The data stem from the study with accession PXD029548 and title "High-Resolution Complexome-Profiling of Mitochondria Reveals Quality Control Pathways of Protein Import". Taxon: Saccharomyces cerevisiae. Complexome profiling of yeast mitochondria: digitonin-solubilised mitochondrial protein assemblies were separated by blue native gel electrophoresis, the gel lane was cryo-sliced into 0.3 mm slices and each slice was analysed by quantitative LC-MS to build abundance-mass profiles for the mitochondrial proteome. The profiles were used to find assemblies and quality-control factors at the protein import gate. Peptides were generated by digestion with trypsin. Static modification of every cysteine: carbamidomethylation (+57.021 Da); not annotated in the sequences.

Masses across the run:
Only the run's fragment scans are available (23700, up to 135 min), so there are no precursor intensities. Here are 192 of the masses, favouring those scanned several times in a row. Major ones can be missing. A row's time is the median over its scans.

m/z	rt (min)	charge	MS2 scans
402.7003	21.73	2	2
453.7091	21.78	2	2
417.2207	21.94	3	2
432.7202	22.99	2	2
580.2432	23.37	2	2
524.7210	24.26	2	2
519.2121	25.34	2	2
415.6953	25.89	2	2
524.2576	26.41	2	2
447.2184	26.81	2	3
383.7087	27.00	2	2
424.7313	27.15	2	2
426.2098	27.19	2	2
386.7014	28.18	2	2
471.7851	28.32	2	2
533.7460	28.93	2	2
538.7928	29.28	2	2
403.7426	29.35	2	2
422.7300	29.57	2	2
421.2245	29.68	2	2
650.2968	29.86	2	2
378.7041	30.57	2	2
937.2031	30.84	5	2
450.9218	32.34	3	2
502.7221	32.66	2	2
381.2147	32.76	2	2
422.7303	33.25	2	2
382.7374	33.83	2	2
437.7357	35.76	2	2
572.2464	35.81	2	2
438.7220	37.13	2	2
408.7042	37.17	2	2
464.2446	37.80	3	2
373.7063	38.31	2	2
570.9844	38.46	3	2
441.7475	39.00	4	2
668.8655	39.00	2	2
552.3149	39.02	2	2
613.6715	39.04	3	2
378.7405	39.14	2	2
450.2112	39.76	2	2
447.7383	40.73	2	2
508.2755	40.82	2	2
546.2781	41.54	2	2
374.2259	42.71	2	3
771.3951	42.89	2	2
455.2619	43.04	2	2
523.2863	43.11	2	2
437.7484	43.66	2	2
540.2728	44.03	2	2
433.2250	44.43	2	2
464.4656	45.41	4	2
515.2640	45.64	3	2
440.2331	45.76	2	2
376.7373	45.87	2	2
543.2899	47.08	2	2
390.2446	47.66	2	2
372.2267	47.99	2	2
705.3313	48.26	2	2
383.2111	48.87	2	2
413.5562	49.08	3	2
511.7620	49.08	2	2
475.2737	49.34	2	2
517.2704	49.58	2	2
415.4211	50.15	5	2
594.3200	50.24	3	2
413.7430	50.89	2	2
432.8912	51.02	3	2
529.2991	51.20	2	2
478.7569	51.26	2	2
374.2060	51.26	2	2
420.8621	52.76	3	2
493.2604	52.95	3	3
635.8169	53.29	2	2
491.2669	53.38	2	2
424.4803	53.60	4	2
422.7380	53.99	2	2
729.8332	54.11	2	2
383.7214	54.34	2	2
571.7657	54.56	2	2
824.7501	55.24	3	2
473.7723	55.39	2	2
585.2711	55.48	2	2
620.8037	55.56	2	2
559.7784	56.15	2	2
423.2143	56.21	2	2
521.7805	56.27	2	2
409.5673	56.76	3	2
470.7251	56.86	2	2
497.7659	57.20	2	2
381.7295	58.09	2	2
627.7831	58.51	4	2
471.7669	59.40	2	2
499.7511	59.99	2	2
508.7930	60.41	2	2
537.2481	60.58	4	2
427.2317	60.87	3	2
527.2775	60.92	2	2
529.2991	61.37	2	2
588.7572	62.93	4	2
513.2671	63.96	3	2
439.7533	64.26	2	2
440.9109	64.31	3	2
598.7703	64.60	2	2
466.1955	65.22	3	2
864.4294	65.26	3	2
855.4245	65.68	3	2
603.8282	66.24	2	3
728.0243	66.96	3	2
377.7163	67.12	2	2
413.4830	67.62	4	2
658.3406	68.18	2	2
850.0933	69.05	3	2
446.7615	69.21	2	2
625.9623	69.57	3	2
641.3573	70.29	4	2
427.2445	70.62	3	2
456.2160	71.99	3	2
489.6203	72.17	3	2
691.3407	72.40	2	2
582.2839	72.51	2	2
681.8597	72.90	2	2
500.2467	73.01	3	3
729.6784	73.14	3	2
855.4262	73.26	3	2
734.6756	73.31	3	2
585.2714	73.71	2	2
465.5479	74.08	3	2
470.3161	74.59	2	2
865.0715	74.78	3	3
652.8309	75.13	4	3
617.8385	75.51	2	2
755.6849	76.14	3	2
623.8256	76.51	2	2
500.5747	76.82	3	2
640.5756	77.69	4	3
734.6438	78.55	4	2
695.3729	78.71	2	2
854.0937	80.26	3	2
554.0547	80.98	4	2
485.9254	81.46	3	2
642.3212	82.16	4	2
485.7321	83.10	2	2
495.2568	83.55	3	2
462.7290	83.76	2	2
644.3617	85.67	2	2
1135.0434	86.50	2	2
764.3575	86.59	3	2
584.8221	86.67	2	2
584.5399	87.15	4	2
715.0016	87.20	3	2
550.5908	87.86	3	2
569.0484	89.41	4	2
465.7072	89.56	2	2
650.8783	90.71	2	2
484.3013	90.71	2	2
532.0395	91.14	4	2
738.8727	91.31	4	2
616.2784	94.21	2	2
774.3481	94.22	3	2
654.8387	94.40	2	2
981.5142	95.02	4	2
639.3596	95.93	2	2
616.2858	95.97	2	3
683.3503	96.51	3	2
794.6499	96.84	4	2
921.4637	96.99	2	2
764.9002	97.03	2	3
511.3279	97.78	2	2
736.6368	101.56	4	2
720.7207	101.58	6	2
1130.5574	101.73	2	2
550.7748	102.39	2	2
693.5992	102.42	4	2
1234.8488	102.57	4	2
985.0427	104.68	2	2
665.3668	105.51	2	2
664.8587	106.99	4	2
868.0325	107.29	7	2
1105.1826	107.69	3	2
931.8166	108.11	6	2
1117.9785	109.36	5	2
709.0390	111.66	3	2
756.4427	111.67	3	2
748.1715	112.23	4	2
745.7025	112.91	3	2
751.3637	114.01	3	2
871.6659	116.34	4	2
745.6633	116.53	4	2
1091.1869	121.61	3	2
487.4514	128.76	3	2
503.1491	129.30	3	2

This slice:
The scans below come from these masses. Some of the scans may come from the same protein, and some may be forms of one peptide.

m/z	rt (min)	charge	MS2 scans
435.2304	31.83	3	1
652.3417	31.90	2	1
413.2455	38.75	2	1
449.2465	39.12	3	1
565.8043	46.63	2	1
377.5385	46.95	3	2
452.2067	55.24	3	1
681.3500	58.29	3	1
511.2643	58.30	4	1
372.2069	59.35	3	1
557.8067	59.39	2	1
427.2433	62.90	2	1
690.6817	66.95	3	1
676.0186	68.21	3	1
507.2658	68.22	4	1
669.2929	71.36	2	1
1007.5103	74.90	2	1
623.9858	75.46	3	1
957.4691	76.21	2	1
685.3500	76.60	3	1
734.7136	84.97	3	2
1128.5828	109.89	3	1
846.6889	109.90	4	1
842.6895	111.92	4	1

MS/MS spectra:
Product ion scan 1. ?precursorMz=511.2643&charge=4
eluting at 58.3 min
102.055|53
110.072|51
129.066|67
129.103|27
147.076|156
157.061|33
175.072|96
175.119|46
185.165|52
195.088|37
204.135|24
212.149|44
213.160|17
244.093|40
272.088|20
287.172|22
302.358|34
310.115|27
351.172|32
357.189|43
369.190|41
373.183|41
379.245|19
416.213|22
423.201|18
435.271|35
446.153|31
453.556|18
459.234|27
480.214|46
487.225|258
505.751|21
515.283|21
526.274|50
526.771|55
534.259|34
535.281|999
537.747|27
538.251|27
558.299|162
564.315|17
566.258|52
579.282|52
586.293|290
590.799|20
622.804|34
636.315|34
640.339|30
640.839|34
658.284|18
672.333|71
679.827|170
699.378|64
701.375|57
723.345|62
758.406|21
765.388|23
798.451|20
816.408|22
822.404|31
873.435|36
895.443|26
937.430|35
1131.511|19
Peak annotations: 204.135 -> y2 | 351.172 -> y3 | 480.214 -> y4 | 579.282 -> y5 | 765.388 -> y7 | 822.404 -> y8 | 937.430 -> y9 | 537.747 -> y10²⁺ | 1131.511 -> y11 | 566.258 -> y11²⁺ | 622.804 -> y12²⁺ | 672.333 -> y13²⁺ | 373.183 -> b3 | 487.225 -> b4 | 586.293 -> b5 | 699.378 -> b6 | 798.451 -> b7 | 129.103 -> y1-H2O | 287.172 -> y3-CH4SO | 416.213 -> y4-CH4SO | 515.283 -> y5-CH4SO | 758.406 -> y8-CH4SO | 873.435 -> y9-CH4SO | 505.751 -> y10-CH4SO²⁺ | 534.259 -> y11-CH4SO²⁺ | 590.799 -> y12-CH4SO²⁺ | 640.339 -> y13-CH4SO²⁺ | 459.234 -> a4 | 558.299 -> a5 | 310.115 -> GHD internal | 423.201 -> LGHD internal | 102.055 -> imm. E | 110.072 -> imm. H | 538.251 -> y10²⁺ isotope | 640.839 -> y13-CH4SO²⁺ isotope
Proposed peptide: RSENVIVLGHDGSVVEM(+15.99)GK
Reliability: confident, 99%
Next best: nothing close
Source protein: ATP-dependent permease MDL2, mitochondrial (MDL2, P33311)

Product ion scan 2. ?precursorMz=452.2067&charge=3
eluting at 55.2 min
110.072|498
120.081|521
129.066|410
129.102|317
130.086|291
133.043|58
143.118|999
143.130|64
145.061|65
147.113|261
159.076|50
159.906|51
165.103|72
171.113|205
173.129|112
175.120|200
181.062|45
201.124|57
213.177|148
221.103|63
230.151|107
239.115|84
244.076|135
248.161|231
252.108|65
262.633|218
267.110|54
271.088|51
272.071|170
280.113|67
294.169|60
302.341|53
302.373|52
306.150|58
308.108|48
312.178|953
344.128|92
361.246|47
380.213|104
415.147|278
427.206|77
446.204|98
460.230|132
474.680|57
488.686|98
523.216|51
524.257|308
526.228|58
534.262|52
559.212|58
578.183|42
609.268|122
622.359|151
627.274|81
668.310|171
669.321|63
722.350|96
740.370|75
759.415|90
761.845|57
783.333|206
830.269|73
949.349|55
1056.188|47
Peak annotations: 147.113 -> y1 | 248.161 -> y2 | 361.246 -> y3 | 622.359 -> y5 | 759.415 -> y6 | 380.213 -> y6²⁺ | 460.230 -> y7²⁺ | 129.102 -> y1-H2O | 130.086 -> y1-NH3 | 230.151 -> y2-H2O | 271.088 -> b2-H2O | 272.071 -> b2-NH3 | 578.183 -> b4-H2O | 830.269 -> b6-NH3 | 415.147 -> b6-H2O²⁺ | 488.686 -> b7-H2O²⁺ | 446.204 -> p-H2O³⁺ | 559.212 -> FCHN internal | 110.072 -> imm. H | 120.081 -> imm. F | 133.043 -> imm. C(cam)
Proposed peptide: QCFCHNFITK
Reliability: confident, 99%
Next best: nothing close
Source protein: ATP-dependent permease MDL2, mitochondrial (MDL2, P33311)

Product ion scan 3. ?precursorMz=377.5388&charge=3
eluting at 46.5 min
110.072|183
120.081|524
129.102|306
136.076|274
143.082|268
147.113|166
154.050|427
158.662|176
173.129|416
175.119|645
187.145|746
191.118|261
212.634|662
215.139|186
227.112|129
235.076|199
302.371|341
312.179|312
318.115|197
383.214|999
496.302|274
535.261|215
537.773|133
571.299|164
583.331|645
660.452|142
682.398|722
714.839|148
Peak annotations: 175.119 -> y1 | 312.179 -> y2 | 383.214 -> y3 | 496.302 -> y4 | 583.331 -> y5 | 682.398 -> y6 | 235.076 -> b2 | 318.115 -> b3-H2O | 187.145 -> TI-CO internal | 215.139 -> TI internal | 110.072 -> imm. H
Proposed peptide: SM(+15.99)TIVSIAHR
Reliability: confident, 99%
Next best: nothing close
Source protein: ATP-dependent permease MDL2, mitochondrial (MDL2, P33311)

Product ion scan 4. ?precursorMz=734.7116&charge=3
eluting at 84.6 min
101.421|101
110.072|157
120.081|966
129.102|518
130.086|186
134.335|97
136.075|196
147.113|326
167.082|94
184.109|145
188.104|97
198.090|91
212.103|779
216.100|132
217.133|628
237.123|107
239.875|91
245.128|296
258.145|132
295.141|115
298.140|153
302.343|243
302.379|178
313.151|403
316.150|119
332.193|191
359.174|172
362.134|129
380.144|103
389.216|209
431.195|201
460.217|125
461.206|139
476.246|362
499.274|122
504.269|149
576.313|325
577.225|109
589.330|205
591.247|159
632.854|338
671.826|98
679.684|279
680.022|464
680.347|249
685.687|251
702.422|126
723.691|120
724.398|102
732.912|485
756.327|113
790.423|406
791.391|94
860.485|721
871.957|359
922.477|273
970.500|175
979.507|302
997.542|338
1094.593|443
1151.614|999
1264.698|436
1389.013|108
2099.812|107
Peak annotations: 147.113 -> y1 | 332.193 -> y3 | 389.216 -> y4 | 476.246 -> y5 | 589.330 -> y6 | 702.422 -> y7 | 860.485 -> y9 | 997.542 -> y10 | 499.274 -> y10²⁺ | 1094.593 -> y11 | 1151.614 -> y12 | 576.313 -> y12²⁺ | 1264.698 -> y13 | 632.854 -> y13²⁺ | 732.912 -> y15²⁺ | 790.423 -> y16²⁺ | 871.957 -> y17²⁺ | 922.477 -> y18²⁺ | 979.507 -> y19²⁺ | 685.687 -> y20³⁺ | 245.128 -> b2 | 359.174 -> b3 | 460.217 -> b4 | 671.826 -> b12²⁺ | 129.102 -> y1-H2O | 130.086 -> y1-NH3 | 258.145 -> y2-NH3 | 724.398 -> y15-NH3²⁺ | 970.500 -> y19-H2O²⁺ | 217.133 -> a2 | 184.109 -> PN-CO internal | 188.104 -> NT-CO internal | 212.103 -> PN internal | 216.100 -> NT internal | 295.141 -> PNT-H2O internal | 298.140 -> DTV-H2O internal | 313.151 -> PNT internal | 316.150 -> DTV internal | 362.134 -> TYD-H2O internal | 380.144 -> TYD internal | 110.072 -> imm. H | 120.081 -> imm. F | 136.075 -> imm. Y
Proposed peptide: FPNTYDTVIGPHGTLLSGGQK
Reliability: confident, 99%
Next best: nothing close
Source protein: ATP-dependent permease MDL2, mitochondrial (MDL2, P33311)

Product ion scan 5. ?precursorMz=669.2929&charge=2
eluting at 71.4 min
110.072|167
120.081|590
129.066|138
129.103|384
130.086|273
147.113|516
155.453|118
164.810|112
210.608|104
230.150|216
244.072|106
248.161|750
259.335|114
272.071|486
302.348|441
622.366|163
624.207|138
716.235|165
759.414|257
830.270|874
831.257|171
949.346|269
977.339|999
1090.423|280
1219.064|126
Compared with scan 2, the neutral mass is about 17.03 Da lighter. Recurring here: that scan's y1, y2, y5 and y6.
Peak annotations: 147.113 -> y1 | 248.161 -> y2 | 622.366 -> y5 | 759.414 -> y6 | 272.071 -> b2 | 716.235 -> b5 | 830.270 -> b6 | 977.339 -> b7 | 1090.423 -> b8 | 129.103 -> y1-H2O | 130.086 -> y1-NH3 | 230.150 -> y2-H2O | 244.072 -> a2 | 949.346 -> a7 | 110.072 -> imm. H | 120.081 -> imm. F
Proposed peptide: (-17.03)-QCFCHNFITK
Reliability: confident, 99%
Next best: nothing close
Source protein: ATP-dependent permease MDL2, mitochondrial (MDL2, P33311)

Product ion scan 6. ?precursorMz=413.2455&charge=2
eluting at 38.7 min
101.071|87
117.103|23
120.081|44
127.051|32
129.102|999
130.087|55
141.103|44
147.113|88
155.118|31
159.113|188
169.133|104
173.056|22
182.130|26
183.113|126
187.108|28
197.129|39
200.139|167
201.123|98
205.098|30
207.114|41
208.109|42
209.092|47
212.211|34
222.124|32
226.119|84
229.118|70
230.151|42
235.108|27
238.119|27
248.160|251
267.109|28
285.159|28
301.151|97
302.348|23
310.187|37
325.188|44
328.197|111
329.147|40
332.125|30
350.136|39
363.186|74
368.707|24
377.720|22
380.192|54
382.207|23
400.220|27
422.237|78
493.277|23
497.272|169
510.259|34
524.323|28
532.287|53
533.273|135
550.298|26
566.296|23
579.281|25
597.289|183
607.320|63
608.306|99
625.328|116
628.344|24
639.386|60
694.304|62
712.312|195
Peak annotations: 147.113 -> y1 | 639.386 -> y5 | 187.108 -> b2 | 566.296 -> b5 | 129.102 -> y1-H2O | 130.087 -> y1-NH3 | 159.113 -> a2
Proposed peptide: SVEHLLK
Reliability: likely, 80%
Next best: nothing close
Source protein: ATP-dependent permease MDL2, mitochondrial (MDL2, P33311), if the peptide is right
Probably co-isolated: LDSFDTK [z=2] - 229.118 -> b2 | 248.160 -> y2 | 363.186 -> y3 | 510.259 -> y4 | 597.289 -> y5 | 712.312 -> y6

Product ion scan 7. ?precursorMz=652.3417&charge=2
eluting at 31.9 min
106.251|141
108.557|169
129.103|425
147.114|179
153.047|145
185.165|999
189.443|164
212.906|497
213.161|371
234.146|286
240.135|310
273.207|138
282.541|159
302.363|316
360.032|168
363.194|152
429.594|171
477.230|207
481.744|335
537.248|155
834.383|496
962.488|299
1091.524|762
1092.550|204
Peak annotations: 147.114 -> y1 | 234.146 -> y2 | 363.194 -> y3 | 477.230 -> y4 | 834.383 -> y7 | 962.488 -> y8 | 481.744 -> y8²⁺ | 1091.524 -> y9 | 213.161 -> b2 | 129.103 -> y1-H2O | 185.165 -> a2
Proposed peptide: VIEKEDLNESK
Reliability: confident, 99%
Next best: nothing close
Source protein: ATP-dependent permease MDL2, mitochondrial (MDL2, P33311)

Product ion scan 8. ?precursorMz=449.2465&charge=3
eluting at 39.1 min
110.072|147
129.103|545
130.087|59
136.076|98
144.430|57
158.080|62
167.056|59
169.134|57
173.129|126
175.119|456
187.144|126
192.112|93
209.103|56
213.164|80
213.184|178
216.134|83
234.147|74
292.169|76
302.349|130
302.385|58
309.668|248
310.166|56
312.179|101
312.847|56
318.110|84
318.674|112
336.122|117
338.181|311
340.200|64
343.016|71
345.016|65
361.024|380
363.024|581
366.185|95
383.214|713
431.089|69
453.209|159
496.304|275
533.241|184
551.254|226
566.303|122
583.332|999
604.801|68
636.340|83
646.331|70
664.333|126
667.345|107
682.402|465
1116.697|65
Relative to scan 3, the neutral mass is about 215.12 Da heavier. The peaks in common include that scan's y1, y2, y3, y4, y5 and y6.
Peak annotations: 175.119 -> y1 | 312.179 -> y2 | 383.214 -> y3 | 192.112 -> y3²⁺ | 496.304 -> y4 | 583.332 -> y5 | 292.169 -> y5²⁺ | 682.402 -> y6 | 216.134 -> b2 | 551.254 -> b5 | 664.333 -> b6 | 366.185 -> y3-NH3 | 566.303 -> y5-NH3 | 533.241 -> b5-H2O | 646.331 -> b6-H2O | 636.340 -> a6 | 209.103 -> AH internal | 318.110 -> SM(+15.99)T-H2O internal | 336.122 -> SM(+15.99)T internal | 110.072 -> imm. H
Proposed peptide: SKSM(+15.99)TIVSIAHR
Reliability: confident, 98%
Next best: nothing close
Source protein: ATP-dependent permease MDL2, mitochondrial (MDL2, P33311)

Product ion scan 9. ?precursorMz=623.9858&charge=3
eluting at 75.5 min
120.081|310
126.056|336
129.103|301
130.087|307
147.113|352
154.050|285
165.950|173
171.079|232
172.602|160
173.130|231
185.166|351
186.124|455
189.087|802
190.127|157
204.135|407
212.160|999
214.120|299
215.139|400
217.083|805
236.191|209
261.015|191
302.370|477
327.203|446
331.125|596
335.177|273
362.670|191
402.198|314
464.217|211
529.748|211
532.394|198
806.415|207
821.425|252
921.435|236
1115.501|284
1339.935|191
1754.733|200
Peak annotations: 147.113 -> y1 | 204.135 -> y2 | 335.177 -> y3 | 464.217 -> y4 | 806.415 -> y8 | 921.435 -> y9 | 529.748 -> y10²⁺ | 1115.501 -> y11 | 217.083 -> b2 | 331.125 -> b3 | 129.103 -> y1-H2O | 130.087 -> y1-NH3 | 186.124 -> y2-H2O | 189.087 -> a2 | 327.203 -> NVI internal
Proposed peptide: SENVIVLGHDGSVVEMGK
Reliability: confident, 99%
Next best: nothing close
Source protein: ATP-dependent permease MDL2, mitochondrial (MDL2, P33311)

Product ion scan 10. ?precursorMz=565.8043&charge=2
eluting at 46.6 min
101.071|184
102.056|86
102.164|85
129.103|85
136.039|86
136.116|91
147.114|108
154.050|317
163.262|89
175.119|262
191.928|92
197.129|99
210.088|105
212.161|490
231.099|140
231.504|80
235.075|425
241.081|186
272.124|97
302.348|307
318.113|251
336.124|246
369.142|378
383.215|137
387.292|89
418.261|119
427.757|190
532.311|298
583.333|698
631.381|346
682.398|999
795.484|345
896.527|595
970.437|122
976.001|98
Same neutral mass as scan 3, at another charge and at about the same time. Recurring here: that scan's b2, y1, y3, y5 and y6.
Peak annotations: 175.119 -> y1 | 383.215 -> y3 | 583.333 -> y5 | 682.398 -> y6 | 795.484 -> y7 | 896.527 -> y8 | 235.075 -> b2 | 336.124 -> b3 | 272.124 -> b3-CH4SO | 318.113 -> b3-H2O
Proposed peptide: SM(+15.99)TIVSIAHR
Reliability: confident, 99%
Next best: nothing close
Source protein: ATP-dependent permease MDL2, mitochondrial (MDL2, P33311)

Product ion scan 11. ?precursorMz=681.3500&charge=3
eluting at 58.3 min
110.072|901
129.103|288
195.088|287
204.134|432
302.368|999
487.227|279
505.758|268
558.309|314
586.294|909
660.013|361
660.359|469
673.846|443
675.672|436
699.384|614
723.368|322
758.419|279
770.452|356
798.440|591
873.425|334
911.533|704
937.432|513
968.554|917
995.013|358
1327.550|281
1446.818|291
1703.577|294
Same neutral mass as scan 1, at another charge and at about the same time. Shared peaks include scan 1's b4, b5, b6, b7, y2 and y9.
Peak annotations: 204.134 -> y2 | 937.432 -> y9 | 487.227 -> b4 | 586.294 -> b5 | 699.384 -> b6 | 798.440 -> b7 | 911.533 -> b8 | 968.554 -> b9 | 129.103 -> y1-H2O | 673.846 -> b13-H2O²⁺ | 770.452 -> a7 | 660.013 -> p-CH4SO³⁺ | 675.672 -> p-NH3³⁺ | 195.088 -> GH internal | 110.072 -> imm. H
Proposed peptide: RSENVIVLGHDGSVVEM(+15.99)GK
Reliability: probable, 90%
Next best: nothing close
Source protein: ATP-dependent permease MDL2, mitochondrial (MDL2, P33311)

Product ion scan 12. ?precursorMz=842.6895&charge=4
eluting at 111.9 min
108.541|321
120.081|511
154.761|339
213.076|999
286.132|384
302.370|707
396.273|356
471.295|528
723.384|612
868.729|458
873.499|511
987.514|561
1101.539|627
Peak annotations: 723.384 -> y6 | 987.514 -> y8 | 1101.539 -> y9 | 120.081 -> imm. F
Proposed peptide: KPTILILDEATSALDVESEGAINYTFGQLMK
Reliability: possible, 60%
Next best: nothing close
Source protein: ATP-dependent permease MDL2, mitochondrial (MDL2, P33311), if the peptide is right

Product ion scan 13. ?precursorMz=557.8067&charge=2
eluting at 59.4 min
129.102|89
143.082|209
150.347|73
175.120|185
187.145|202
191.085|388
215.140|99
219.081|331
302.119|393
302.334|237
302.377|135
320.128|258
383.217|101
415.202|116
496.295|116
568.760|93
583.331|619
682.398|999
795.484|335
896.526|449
Against scan 10, this peptide measures about 16.00 Da lighter. Shared peaks include scan 10's y1, y3, y5, y6, y7 and y8. Shifted by that mass: that scan's b2 to 219.081, b3 to 320.128.
Peak annotations: 175.120 -> y1 | 383.217 -> y3 | 496.295 -> y4 | 583.331 -> y5 | 682.398 -> y6 | 795.484 -> y7 | 896.526 -> y8 | 219.081 -> b2 | 320.128 -> b3 | 302.119 -> b3-H2O | 415.202 -> b4-H2O | 191.085 -> a2 | 187.145 -> TI-CO internal | 215.140 -> TI internal
Proposed peptide: SMTIVSIAHR
Reliability: confident, 99%
Next best: nothing close
Source protein: ATP-dependent permease MDL2, mitochondrial (MDL2, P33311)

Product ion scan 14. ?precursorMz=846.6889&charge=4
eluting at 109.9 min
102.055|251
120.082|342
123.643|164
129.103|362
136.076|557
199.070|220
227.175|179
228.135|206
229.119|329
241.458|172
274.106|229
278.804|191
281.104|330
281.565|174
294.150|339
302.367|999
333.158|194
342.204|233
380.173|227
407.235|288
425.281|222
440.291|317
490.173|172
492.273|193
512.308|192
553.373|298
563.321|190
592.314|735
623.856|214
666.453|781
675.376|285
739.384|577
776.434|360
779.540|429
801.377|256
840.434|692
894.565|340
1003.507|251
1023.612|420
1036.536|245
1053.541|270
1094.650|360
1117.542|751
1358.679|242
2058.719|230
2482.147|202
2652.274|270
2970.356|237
Peak annotations: 294.150 -> y2 | 407.235 -> y3 | 592.314 -> y5 | 739.384 -> y6 | 840.434 -> y7 | 1003.507 -> y8 | 1117.542 -> y9 | 1358.679 -> y12 | 440.291 -> b4 | 553.373 -> b5 | 666.453 -> b6 | 779.540 -> b7 | 894.565 -> b8 | 1023.612 -> b9 | 512.308 -> b9²⁺ | 1094.650 -> b10 | 129.103 -> y1-H2O | 776.434 -> y7-CH4SO | 1053.541 -> y9-CH4SO | 227.175 -> IL internal | 228.135 -> IN internal | 229.119 -> LD internal | 274.106 -> SEG internal | 333.158 -> FGQ internal | 342.204 -> ILD internal | 425.281 -> PTIL internal | 102.055 -> imm. E | 120.082 -> imm. F | 136.076 -> imm. Y
Proposed peptide: KPTILILDEATSALDVESEGAINYTFGQLM(+15.99)K
Reliability: confident, 99%
Next best: nothing close
Source protein: ATP-dependent permease MDL2, mitochondrial (MDL2, P33311)

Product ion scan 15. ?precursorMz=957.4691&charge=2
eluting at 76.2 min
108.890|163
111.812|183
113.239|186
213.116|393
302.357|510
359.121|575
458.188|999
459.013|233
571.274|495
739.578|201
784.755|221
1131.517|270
Peak annotations: 1131.517 -> y11 | 359.121 -> b3 | 458.188 -> b4 | 571.274 -> b5
Proposed peptide: (+27.99)-SENVIVLGHDGSVVEM(+15.99)GK
Reliability: possible, 40%
Next best: nothing close
Source protein: ATP-dependent permease MDL2, mitochondrial (MDL2, P33311), if the peptide is right

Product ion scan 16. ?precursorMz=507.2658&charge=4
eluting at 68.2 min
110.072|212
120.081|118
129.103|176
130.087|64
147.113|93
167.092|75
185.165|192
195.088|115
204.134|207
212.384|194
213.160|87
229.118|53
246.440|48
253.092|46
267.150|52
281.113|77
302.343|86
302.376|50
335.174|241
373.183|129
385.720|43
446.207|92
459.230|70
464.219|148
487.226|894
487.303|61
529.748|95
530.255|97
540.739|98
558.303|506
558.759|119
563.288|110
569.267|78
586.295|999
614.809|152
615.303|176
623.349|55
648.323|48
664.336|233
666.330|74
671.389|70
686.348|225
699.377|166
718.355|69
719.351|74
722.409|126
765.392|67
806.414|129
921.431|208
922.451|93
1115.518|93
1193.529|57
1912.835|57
Compared with scan 1, the neutral mass is about 15.99 Da lighter. The peaks in common include scan 1's b3, b4, b5, b6 and y2. Moved by the same mass: scan 1's y3 to 335.174, y4 to 464.219, y5 to 563.288, y8 to 806.414, y9 to 921.431.
Peak annotations: 147.113 -> y1 | 204.134 -> y2 | 335.174 -> y3 | 464.219 -> y4 | 563.288 -> y5 | 806.414 -> y8 | 921.431 -> y9 | 529.748 -> y10²⁺ | 1115.518 -> y11 | 614.809 -> y12²⁺ | 664.336 -> y13²⁺ | 373.183 -> b3 | 487.226 -> b4 | 586.295 -> b5 | 699.377 -> b6 | 129.103 -> y1-H2O | 130.087 -> y1-NH3 | 446.207 -> y4-H2O | 569.267 -> b5-NH3 | 459.230 -> a4 | 558.303 -> a5 | 671.389 -> a6 | 167.092 -> GH-CO internal | 185.165 -> VI-CO internal | 195.088 -> GH internal | 213.160 -> VI internal | 229.118 -> VE internal | 253.092 -> HD internal | 110.072 -> imm. H
Proposed peptide: RSENVIVLGHDGSVVEMGK
Reliability: confident, 99%
Next best: nothing close
Source protein: ATP-dependent permease MDL2, mitochondrial (MDL2, P33311)

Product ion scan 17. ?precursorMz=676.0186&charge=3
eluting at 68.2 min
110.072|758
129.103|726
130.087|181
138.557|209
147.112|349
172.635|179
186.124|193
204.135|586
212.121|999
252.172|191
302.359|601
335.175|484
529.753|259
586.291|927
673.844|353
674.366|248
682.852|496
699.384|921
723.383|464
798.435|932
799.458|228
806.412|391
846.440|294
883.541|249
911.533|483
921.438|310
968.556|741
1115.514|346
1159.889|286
Same neutral mass as scan 16, at another charge and at about the same time. The peaks in common include scan 16's b6, y1, y2, y3, y8, y9, y10²⁺ and y11.
Peak annotations: 147.112 -> y1 | 204.135 -> y2 | 335.175 -> y3 | 806.412 -> y8 | 921.438 -> y9 | 529.753 -> y10²⁺ | 1115.514 -> y11 | 586.291 -> b5 | 699.384 -> b6 | 911.533 -> b8 | 968.556 -> b9 | 682.852 -> b13²⁺ | 846.440 -> b16²⁺ | 129.103 -> y1-H2O | 130.087 -> y1-NH3 | 186.124 -> y2-H2O | 673.844 -> b13-H2O²⁺ | 723.383 -> b14-H2O²⁺ | 883.541 -> a8 | 110.072 -> imm. H
Proposed peptide: RSENVIVLGHDGSVVEMGK
Reliability: confident, 99%
Next best: nothing close
Source protein: ATP-dependent permease MDL2, mitochondrial (MDL2, P33311)

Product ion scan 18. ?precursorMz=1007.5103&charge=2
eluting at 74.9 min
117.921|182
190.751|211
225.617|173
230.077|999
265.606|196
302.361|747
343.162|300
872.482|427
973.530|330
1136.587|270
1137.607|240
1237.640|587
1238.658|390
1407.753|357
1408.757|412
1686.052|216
Peak annotations: 872.482 -> y7 | 973.530 -> y8 | 1136.587 -> y9 | 1237.640 -> y10 | 1407.753 -> y12 | 230.077 -> b2 | 343.162 -> b3 | 1408.757 -> y12 isotope
Proposed peptide: DNITYGLTYTPTKEEIR
Reliability: probable, 90%
Next best: nothing close
Source protein: ATP-dependent permease MDL2, mitochondrial (MDL2, P33311)

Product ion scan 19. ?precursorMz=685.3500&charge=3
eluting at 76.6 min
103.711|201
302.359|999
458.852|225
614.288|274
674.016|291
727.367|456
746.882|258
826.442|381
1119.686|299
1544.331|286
Peak annotations: 614.288 -> b5 | 727.367 -> b6 | 826.442 -> b7
Proposed peptide: (+27.99)-RSENVIVLGHDGSVVEMGK
Reliability: unlikely, 25%
Next best: RS(+27.99)ENVIVLGHDGSVVEMGK [unlikely, 10%]
Localization is not certain.
Source protein: ATP-dependent permease MDL2, mitochondrial (MDL2, P33311), if the peptide is right

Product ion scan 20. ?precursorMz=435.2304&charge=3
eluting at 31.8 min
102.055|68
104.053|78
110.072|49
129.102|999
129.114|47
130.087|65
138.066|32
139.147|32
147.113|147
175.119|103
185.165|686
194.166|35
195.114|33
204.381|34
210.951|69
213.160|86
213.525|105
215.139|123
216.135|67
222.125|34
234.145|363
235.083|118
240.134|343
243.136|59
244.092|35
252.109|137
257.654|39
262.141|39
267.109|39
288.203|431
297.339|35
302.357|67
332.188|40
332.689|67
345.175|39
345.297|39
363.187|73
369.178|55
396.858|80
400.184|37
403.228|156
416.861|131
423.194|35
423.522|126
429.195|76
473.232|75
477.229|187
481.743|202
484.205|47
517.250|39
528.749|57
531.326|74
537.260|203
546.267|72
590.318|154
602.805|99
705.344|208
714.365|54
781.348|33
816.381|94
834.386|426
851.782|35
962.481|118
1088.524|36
Same neutral mass as scan 7, in a different charge state and at about the same time. Shared peaks include scan 7's b2, y1, y2, y3, y4, y7, y8 and y8²⁺.
Peak annotations: 147.113 -> y1 | 234.145 -> y2 | 363.187 -> y3 | 477.229 -> y4 | 590.318 -> y5 | 705.344 -> y6 | 834.386 -> y7 | 962.481 -> y8 | 481.743 -> y8²⁺ | 546.267 -> y9²⁺ | 602.805 -> y10²⁺ | 213.160 -> b2 | 714.365 -> b6 | 129.102 -> y1-H2O | 130.087 -> y1-NH3 | 216.135 -> y2-H2O | 345.175 -> y3-H2O | 816.381 -> y7-H2O | 473.232 -> y8-NH3²⁺ | 537.260 -> y9-H2O²⁺ | 185.165 -> a2 | 215.139 -> IE-CO internal | 243.136 -> IE internal | 244.092 -> NE internal | 102.055 -> imm. E
Proposed peptide: VIEKEDLNESK
Reliability: confident, 99%
Next best: nothing close
Source protein: ATP-dependent permease MDL2, mitochondrial (MDL2, P33311)

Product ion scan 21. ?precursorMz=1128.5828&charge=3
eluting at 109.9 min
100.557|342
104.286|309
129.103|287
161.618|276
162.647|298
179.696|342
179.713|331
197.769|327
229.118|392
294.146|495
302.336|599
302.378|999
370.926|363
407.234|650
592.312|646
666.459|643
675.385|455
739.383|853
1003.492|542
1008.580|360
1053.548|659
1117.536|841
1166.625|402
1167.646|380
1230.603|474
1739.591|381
Same neutral mass as scan 14, at another charge and at about the same time. The peaks in common include scan 14's b6, y2, y3, y5, y6, y8 and y9.
Peak annotations: 294.146 -> y2 | 407.234 -> y3 | 592.312 -> y5 | 739.383 -> y6 | 1003.492 -> y8 | 1117.536 -> y9 | 1230.603 -> y10 | 666.459 -> b6 | 129.103 -> y1-H2O | 675.385 -> y6-CH4SO | 1166.625 -> y10-CH4SO | 229.118 -> LD internal
Proposed peptide: KPTILILDEATSALDVESEGAINYTFGQLM(+15.99)K
Reliability: probable, 90%
Next best: nothing close
Source protein: ATP-dependent permease MDL2, mitochondrial (MDL2, P33311)

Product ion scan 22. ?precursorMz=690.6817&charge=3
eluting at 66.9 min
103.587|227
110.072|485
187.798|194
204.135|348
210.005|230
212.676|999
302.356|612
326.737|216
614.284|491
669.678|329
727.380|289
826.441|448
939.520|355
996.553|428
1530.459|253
Peak annotations: 204.135 -> y2 | 614.284 -> b5 | 727.380 -> b6 | 826.441 -> b7 | 939.520 -> b8 | 996.553 -> b9 | 110.072 -> imm. H
Proposed peptide: (+27.99)-RSENVIVLGHDGSVVEM(+15.99)GK
Reliability: unlikely, 25%
Next best: RS(+27.99)ENVIVLGHDGSVVEM(+15.99)GK [unlikely, 10%]
Localization is not certain.
Source protein: ATP-dependent permease MDL2, mitochondrial (MDL2, P33311), if the peptide is right

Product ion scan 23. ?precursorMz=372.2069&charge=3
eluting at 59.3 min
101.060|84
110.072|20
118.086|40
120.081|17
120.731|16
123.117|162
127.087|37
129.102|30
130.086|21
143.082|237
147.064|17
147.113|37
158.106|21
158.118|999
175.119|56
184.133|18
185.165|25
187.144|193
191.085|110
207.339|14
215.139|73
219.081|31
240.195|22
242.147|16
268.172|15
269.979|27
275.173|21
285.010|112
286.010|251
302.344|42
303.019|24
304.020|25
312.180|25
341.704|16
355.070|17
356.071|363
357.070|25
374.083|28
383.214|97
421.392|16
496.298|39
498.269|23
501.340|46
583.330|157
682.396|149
The same neutral mass as scan 13, at another charge and at about the same time. Recurring here: scan 13's b2, y1, y3, y4, y5 and y6.
Peak annotations: 175.119 -> y1 | 312.180 -> y2 | 383.214 -> y3 | 496.298 -> y4 | 583.330 -> y5 | 682.396 -> y6 | 341.704 -> y6²⁺ | 219.081 -> b2 | 191.085 -> a2 | 110.072 -> imm. H
Proposed peptide: SMTIVSIAHR
Reliability: confident, 99%
Next best: nothing close
Source protein: ATP-dependent permease MDL2, mitochondrial (MDL2, P33311)

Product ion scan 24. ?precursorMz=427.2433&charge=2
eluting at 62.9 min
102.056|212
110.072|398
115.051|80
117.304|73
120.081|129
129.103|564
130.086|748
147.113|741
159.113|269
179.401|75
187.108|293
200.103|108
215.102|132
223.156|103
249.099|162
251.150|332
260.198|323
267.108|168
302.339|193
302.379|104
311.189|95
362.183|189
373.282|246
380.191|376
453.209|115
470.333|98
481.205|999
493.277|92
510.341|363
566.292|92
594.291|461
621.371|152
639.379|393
Peak annotations: 147.113 -> y1 | 260.198 -> y2 | 373.282 -> y3 | 510.341 -> y4 | 639.379 -> y5 | 215.102 -> b2 | 481.205 -> b4 | 594.291 -> b5 | 129.103 -> y1-H2O | 130.086 -> y1-NH3 | 621.371 -> y5-H2O | 311.189 -> y5-H2O²⁺ | 187.108 -> a2 | 453.209 -> a4 | 566.292 -> a5 | 223.156 -> HL-CO internal | 249.099 -> EH-H2O internal | 251.150 -> HL internal | 267.108 -> EH internal | 362.183 -> EHL-H2O internal | 380.191 -> EHL internal | 493.277 -> EHLL internal | 102.056 -> imm. E | 110.072 -> imm. H
Proposed peptide: (+27.99)-SVEHLLK
Reliability: likely, 75%
Next best: S(+27.99)VEHLLK [unlikely, 15%]
Localization is not certain.
Source protein: ATP-dependent permease MDL2, mitochondrial (MDL2, P33311)

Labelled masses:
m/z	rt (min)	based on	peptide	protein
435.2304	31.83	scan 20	VIEKEDLNESK	MDL2
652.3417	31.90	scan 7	VIEKEDLNESK	MDL2
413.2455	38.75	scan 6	SVEHLLK (uncertain)	MDL2, if the peptide is right
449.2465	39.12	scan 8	SKSM(+15.99)TIVSIAHR	MDL2
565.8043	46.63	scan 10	SM(+15.99)TIVSIAHR	MDL2
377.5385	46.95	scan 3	SM(+15.99)TIVSIAHR	MDL2
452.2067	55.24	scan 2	QCFCHNFITK	MDL2
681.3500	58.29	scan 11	RSENVIVLGHDGSVVEM(+15.99)GK	MDL2
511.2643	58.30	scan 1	RSENVIVLGHDGSVVEM(+15.99)GK	MDL2
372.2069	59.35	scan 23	SMTIVSIAHR	MDL2
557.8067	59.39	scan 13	SMTIVSIAHR	MDL2
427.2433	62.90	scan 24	(+27.99)-SVEHLLK (site uncertain)	MDL2
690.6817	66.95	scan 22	(+27.99)-RSENVIVLGHDGSVVEM(+15.99)GK (only a guess)	MDL2, if the peptide is right
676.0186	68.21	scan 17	RSENVIVLGHDGSVVEMGK	MDL2
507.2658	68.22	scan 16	RSENVIVLGHDGSVVEMGK	MDL2
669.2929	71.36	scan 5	(-17.03)-QCFCHNFITK	MDL2
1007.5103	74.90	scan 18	DNITYGLTYTPTKEEIR	MDL2
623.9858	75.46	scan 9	SENVIVLGHDGSVVEMGK	MDL2
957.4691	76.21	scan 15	(+27.99)-SENVIVLGHDGSVVEM(+15.99)GK (only a guess)	MDL2, if the peptide is right
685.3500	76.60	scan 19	(+27.99)-RSENVIVLGHDGSVVEMGK (only a guess)	MDL2, if the peptide is right
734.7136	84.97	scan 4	FPNTYDTVIGPHGTLLSGGQK	MDL2
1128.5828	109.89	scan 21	KPTILILDEATSALDVESEGAINYTFGQLM(+15.99)K	MDL2
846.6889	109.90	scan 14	KPTILILDEATSALDVESEGAINYTFGQLM(+15.99)K	MDL2
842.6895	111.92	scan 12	KPTILILDEATSALDVESEGAINYTFGQLMK (uncertain)	MDL2, if the peptide is right

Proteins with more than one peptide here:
- Scans 1, 2, 3, 4, 5, 7, 8, 9, 10, 11, 13, 14, 16, 17, 18, 20, 21, 23 and 24: 10 peptides of ATP-dependent permease MDL2, mitochondrial (MDL2, P33311). These scans cover residues 540-556, 561-591, 603-645, 651-669, 703-713 and 752-758 of its 773 residues. Scans 6, 12, 15, 19 and 22 may belong here too.